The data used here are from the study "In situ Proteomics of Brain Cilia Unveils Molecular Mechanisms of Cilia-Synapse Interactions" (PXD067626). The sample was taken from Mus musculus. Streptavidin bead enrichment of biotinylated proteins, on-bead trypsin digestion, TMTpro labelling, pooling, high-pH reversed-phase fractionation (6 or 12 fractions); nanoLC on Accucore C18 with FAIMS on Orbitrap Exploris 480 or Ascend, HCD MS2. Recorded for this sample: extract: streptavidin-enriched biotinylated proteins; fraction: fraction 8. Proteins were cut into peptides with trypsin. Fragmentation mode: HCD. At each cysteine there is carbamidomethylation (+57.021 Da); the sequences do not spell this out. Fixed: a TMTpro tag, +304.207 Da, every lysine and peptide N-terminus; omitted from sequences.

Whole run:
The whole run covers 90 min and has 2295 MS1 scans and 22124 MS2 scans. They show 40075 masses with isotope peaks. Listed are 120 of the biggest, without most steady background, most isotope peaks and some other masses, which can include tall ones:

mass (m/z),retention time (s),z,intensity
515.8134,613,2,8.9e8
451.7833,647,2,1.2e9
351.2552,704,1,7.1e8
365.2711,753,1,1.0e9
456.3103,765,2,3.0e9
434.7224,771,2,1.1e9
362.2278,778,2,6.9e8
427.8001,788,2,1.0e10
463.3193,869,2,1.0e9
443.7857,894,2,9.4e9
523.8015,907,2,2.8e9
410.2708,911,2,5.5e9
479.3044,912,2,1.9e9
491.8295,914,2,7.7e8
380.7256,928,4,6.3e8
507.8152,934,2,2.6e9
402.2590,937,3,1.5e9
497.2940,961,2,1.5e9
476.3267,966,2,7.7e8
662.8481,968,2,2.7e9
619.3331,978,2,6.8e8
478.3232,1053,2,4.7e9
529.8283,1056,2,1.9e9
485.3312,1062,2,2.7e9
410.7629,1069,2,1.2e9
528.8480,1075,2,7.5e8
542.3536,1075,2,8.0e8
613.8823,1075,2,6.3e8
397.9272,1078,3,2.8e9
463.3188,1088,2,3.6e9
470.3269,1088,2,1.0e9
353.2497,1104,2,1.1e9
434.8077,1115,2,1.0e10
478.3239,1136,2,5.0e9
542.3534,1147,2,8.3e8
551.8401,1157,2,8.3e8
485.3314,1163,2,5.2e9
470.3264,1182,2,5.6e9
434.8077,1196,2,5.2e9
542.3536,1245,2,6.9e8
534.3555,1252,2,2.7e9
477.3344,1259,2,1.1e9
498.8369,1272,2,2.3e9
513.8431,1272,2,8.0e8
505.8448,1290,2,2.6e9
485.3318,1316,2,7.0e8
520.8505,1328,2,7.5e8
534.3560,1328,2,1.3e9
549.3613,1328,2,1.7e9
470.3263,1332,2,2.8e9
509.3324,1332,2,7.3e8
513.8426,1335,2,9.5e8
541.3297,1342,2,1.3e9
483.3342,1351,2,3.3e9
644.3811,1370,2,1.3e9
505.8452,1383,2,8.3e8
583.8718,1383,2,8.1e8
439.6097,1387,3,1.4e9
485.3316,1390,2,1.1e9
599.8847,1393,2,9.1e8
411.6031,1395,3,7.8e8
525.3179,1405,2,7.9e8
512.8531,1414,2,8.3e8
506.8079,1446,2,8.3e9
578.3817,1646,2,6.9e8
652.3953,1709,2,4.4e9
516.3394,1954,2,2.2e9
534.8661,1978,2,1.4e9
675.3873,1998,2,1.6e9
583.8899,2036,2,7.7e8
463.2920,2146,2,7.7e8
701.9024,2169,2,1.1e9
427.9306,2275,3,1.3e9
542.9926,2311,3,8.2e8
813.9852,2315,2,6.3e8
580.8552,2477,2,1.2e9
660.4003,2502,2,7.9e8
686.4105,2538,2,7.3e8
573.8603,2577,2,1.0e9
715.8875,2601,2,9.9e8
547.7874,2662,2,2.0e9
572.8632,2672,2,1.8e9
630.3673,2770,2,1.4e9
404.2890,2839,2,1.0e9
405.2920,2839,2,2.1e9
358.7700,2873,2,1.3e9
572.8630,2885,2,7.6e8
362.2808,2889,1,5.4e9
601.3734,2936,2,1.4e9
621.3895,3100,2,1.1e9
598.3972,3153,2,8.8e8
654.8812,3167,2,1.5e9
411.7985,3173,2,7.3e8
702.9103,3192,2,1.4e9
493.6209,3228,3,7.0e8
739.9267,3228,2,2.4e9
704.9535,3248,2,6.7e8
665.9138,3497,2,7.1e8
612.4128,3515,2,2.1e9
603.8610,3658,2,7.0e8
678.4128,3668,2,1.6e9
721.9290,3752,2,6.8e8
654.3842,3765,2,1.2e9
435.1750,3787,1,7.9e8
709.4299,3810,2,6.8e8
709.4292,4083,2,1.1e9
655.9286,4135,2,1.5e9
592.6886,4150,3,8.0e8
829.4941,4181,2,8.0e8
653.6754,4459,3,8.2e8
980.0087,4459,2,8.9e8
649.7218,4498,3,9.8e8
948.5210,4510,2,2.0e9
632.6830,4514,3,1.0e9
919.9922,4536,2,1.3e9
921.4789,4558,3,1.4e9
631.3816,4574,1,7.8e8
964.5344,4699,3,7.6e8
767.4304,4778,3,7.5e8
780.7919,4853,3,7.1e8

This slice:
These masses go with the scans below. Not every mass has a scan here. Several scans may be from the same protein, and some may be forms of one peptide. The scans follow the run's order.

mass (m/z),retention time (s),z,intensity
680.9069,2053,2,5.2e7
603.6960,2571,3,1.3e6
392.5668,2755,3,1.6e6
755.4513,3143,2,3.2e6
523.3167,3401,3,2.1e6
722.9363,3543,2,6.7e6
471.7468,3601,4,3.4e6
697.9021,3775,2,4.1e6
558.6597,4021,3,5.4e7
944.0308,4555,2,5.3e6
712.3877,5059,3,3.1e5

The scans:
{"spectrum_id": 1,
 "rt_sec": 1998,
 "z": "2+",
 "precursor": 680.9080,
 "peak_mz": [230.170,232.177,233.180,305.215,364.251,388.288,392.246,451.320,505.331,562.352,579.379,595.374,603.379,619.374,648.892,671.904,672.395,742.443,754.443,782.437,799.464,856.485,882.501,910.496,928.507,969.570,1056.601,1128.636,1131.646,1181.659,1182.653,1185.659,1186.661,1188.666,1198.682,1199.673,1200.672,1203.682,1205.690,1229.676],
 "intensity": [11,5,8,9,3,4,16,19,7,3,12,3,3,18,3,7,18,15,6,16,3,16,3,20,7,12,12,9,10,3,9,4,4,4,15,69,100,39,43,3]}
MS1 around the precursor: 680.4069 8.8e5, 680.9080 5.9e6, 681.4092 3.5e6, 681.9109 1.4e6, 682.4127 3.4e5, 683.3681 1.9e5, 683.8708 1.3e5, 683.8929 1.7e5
Matched peaks: no assignments
Interpretation: unidentified

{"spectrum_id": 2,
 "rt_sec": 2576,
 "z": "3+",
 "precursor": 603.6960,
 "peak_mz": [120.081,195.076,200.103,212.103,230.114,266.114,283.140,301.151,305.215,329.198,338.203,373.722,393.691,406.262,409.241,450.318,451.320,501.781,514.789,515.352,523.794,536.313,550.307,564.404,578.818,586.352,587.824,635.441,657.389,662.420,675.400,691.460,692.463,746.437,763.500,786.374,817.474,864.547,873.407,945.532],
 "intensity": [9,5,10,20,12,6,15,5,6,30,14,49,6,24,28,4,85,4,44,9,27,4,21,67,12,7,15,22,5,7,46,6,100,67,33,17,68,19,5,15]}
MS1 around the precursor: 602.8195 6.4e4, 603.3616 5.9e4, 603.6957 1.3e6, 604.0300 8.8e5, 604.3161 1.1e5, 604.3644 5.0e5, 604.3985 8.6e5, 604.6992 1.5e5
Matched peaks: 451.320 -> y1 +K, 564.404 -> y2 +L, 635.441 -> y3 +A, 692.463 -> y4 +G, 763.500 -> y5 +A, 864.547 -> y6 +T, 406.262 -> b1 +T, 675.400 -> b4 +PTA, 746.437 -> b5 +A, 817.474 -> b6 +A, 945.532 -> b7 +Q, 586.352 -> b3-H2O, 657.389 -> b4-H2O, 200.103 -> AQ internal, 212.103 -> QT-H2O internal, 230.114 -> QT internal, 283.140 -> AQT-H2O internal, 301.151 -> AQT internal, 305.215 -> cleaved tag
Interpretation: TPTAAAQTAGALK
Match confidence: 0.99
Source protein: Predicted gene, 20878 (Gm20878, L7N244)

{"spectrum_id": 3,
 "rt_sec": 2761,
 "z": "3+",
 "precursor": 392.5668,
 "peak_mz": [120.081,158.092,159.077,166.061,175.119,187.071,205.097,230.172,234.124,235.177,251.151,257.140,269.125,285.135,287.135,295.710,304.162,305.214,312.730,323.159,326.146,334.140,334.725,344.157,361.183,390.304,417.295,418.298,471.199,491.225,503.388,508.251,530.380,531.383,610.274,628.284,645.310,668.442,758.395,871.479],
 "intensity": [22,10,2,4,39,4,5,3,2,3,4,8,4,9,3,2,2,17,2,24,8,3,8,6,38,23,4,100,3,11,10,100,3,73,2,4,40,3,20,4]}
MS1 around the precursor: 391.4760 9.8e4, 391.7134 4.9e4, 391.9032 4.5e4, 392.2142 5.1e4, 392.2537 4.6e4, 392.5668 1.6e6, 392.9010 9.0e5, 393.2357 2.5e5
Matched peaks: 175.119 -> y1 +R, 304.162 -> y2 +E, 361.183 -> y3 +G, 508.251 -> y4 +F, 645.310 -> y5 +H, 323.159 -> y5^2, 758.395 -> y6 +I, 418.298 -> b1 +L, 531.383 -> b2 +I, 668.442 -> b3 +H, 334.725 -> b3^2, 158.092 -> y1-NH3, 287.135 -> y2-NH3, 344.157 -> y3-NH3, 491.225 -> y4-NH3, 628.284 -> y5-NH3, 390.304 -> a1, 503.388 -> a2, 159.077 -> GE-CO internal, 187.071 -> GE internal, 205.097 -> FG internal, 251.151 -> IH internal, 257.140 -> HF-CO internal, 285.135 -> HF internal, 334.140 -> FGE internal, 471.199 -> HFGE internal, 120.081 -> imm. F, 305.214 -> cleaved tag
Interpretation: LIHFGER
Match confidence: 0.99
Source protein: Teneurin-3 (Tenm3, Q9WTS6)

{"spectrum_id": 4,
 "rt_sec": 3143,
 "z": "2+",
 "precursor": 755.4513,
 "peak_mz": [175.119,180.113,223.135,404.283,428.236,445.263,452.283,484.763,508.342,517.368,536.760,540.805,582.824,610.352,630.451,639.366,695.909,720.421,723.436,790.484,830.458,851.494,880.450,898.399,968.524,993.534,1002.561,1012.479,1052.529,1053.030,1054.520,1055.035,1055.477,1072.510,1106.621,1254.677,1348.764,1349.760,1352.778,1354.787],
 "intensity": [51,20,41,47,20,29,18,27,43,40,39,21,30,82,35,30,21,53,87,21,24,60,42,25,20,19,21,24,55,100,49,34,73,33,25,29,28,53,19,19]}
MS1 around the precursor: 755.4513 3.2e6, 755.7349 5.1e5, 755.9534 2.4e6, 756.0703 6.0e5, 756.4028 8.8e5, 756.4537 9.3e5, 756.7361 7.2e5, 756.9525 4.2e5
Matched peaks: 508.342 -> y2 +GK, 720.421 -> y4 +PD, 880.450 -> y5 +C, 993.534 -> y6 +I, 1106.621 -> y7 +L, 404.283 -> b1 +V, 517.368 -> b2 +L, 630.451 -> b3 +I, 790.484 -> b4 +C, 1002.561 -> b6 +PD
Interpretation: VLICPDGK
Match confidence: 0.99
Source protein: Isocitrate dehydrogenase [NADP] cytoplasmic (Idh1, O88844)

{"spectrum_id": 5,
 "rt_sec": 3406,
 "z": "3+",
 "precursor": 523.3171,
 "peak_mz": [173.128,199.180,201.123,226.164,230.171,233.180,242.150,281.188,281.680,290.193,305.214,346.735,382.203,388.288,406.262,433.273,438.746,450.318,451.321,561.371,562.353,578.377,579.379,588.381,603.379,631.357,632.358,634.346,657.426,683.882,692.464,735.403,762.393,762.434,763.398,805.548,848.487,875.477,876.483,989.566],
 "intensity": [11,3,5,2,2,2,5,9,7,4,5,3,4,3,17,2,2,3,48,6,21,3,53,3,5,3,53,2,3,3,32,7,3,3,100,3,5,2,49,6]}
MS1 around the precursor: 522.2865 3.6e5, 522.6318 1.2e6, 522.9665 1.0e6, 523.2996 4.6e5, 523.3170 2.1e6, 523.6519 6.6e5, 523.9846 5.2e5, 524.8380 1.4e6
Matched peaks: 451.321 -> y1 +K, 226.164 -> y1^2, 579.379 -> y2 +Q, 290.193 -> y2^2, 692.464 -> y3 +I, 346.735 -> y3^2, 805.548 -> y4 +I, 406.262 -> b1 +T, 632.358 -> b3 +PE, 763.398 -> b4 +M, 876.483 -> b5 +I, 989.566 -> b6 +I, 561.371 -> y2-H2O, 562.353 -> y2-NH3, 281.680 -> y2-NH3^2, 735.403 -> a4, 848.487 -> a5, 242.150 -> IQ internal, 305.214 -> cleaved tag
Interpretation: TPEMIIQK
Match confidence: 0.99
Source protein: AHNAK nucleoprotein (Ahnak, E9Q616)

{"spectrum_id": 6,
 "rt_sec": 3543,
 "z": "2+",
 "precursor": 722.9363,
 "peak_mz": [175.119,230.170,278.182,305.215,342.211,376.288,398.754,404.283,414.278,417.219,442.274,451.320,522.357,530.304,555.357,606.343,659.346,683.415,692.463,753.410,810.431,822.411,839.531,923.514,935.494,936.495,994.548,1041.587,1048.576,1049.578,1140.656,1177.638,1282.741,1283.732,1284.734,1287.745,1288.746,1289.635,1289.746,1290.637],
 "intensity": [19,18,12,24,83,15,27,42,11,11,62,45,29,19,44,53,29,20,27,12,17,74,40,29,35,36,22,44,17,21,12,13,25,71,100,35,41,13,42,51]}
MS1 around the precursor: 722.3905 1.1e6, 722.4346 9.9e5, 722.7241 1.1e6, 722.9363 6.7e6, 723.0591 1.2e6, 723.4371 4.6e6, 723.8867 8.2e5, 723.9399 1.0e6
Matched peaks: 451.320 -> y1 +K, 522.357 -> y2 +A, 692.463 -> y4 +GL, 839.531 -> y5 +F, 1041.587 -> y7 +SD, 404.283 -> b1 +V, 606.343 -> b3 +SD, 753.410 -> b4 +F, 810.431 -> b5 +G, 923.514 -> b6 +L, 994.548 -> b7 +A, 376.288 -> a1, 305.215 -> cleaved tag
Interpretation: VSDFGLAK
Match confidence: 0.99
Source protein: Megakaryocyte-associated tyrosine-protein kinase (Matk, P41242)

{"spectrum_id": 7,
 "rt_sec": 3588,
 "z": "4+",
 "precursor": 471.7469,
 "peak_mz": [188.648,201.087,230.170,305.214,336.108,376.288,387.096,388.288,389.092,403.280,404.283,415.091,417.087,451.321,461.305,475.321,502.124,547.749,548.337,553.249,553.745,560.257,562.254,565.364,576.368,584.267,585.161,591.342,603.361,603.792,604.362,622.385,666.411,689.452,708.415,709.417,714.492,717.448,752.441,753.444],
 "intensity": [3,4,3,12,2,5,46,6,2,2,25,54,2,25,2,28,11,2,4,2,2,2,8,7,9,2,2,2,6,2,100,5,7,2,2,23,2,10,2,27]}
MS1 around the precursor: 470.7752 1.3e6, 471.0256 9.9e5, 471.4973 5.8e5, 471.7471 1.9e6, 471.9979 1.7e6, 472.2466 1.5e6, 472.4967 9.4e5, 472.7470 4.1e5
Matched peaks: no assignments
Interpretation: no reliable match

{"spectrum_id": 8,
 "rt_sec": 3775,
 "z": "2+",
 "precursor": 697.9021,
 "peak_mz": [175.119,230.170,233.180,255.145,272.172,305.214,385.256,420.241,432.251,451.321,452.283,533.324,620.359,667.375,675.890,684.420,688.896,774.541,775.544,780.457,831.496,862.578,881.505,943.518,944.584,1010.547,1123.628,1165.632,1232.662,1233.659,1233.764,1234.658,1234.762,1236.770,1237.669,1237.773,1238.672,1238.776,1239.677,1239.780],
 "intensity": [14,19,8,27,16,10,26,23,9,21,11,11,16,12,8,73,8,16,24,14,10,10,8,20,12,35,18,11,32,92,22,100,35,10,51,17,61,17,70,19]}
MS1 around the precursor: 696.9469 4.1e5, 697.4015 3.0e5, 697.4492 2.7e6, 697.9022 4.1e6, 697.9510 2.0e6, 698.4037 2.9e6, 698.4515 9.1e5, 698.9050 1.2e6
Matched peaks: 175.119 -> y1 +R, 272.172 -> y2 +P, 385.256 -> y3 +L, 943.518 -> y8, 452.283 -> b1 +F, 667.375 -> b3 +SQ, 780.457 -> b4 +L, 881.505 -> b5 +T, 1010.547 -> b6 +E, 1123.628 -> b7 +L, 255.145 -> y2-NH3, 688.896 -> p-H2O^2, 305.214 -> cleaved tag
Interpretation: FSQLTELPR
Match confidence: 0.99
Source protein: Rho GTPase-activating protein 32 (Arhgap32, Q811P8)

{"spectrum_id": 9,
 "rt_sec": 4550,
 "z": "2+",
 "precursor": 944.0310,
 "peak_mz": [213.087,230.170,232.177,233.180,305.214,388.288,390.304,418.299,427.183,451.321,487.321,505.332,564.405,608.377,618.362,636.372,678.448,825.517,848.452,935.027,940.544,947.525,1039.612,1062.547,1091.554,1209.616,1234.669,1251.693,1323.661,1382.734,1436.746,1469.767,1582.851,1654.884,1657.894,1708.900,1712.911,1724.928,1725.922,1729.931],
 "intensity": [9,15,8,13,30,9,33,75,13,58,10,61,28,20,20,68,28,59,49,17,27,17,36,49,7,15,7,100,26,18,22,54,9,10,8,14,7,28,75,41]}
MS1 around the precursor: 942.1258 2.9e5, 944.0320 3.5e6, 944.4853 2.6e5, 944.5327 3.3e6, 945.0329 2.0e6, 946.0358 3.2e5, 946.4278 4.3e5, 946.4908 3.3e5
Matched peaks: 451.321 -> y1 +K, 564.405 -> y2 +L, 678.448 -> y3 +N, 825.517 -> y4 +F, 940.544 -> y5 +D, 1039.612 -> y6 +V, 1251.693 -> y8 +PD, 1382.734 -> y9 +M, 1469.767 -> y10 +S, 418.299 -> b1 +I, 505.332 -> b2 +S, 636.372 -> b3 +M, 848.452 -> b5 +PD, 947.525 -> b6 +V, 1062.547 -> b7 +D, 1209.616 -> b8 +F, 1323.661 -> b9 +N, 1436.746 -> b10 +L, 1234.669 -> y8-NH3, 487.321 -> b2-H2O, 618.362 -> b3-H2O, 390.304 -> a1, 608.377 -> a3, 935.027 -> p-H2O^2, 213.087 -> PD internal, 427.183 -> PDVD internal, 305.214 -> cleaved tag
Interpretation: ISMPDVDFNLK
Match confidence: 0.99
Source protein: AHNAK nucleoprotein (Ahnak, E9Q616)

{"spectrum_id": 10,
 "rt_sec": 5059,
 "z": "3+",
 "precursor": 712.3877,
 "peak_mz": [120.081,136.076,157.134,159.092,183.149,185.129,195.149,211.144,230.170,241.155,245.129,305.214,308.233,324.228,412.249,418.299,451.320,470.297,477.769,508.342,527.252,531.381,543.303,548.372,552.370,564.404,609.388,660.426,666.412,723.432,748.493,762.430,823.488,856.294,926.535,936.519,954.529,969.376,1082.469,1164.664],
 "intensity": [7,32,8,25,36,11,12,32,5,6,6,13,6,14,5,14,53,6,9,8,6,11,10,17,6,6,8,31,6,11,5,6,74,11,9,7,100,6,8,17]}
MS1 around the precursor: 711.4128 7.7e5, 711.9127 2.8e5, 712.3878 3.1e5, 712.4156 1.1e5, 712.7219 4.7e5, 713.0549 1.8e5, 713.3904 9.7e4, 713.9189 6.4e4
Matched peaks: no assignments
Interpretation: unassigned

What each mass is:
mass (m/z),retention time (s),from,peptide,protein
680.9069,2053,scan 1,unknown,-
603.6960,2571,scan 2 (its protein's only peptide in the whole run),TPTAAAQTAGALK,"Predicted gene, 20878 (L7N244) (rests on one peptide)"
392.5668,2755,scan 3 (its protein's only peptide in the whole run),LIHFGER,Tenm3 (rests on one peptide)
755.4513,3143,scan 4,VLICPDGK,Idh1
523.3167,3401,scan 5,TPEMIIQK,Ahnak
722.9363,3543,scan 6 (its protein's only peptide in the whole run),VSDFGLAK,Matk (rests on one peptide)
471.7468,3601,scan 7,unknown,-
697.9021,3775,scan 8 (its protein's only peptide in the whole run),FSQLTELPR,Arhgap32 (rests on one peptide)
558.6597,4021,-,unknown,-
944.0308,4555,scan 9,ISMPDVDFNLK,Ahnak
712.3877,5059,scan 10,unknown,-

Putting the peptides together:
- Scans 5 and 9: 2 peptides of AHNAK nucleoprotein (Ahnak, E9Q616). These scans cover residues 496-503 and 2296-2306 of its 5656 residues.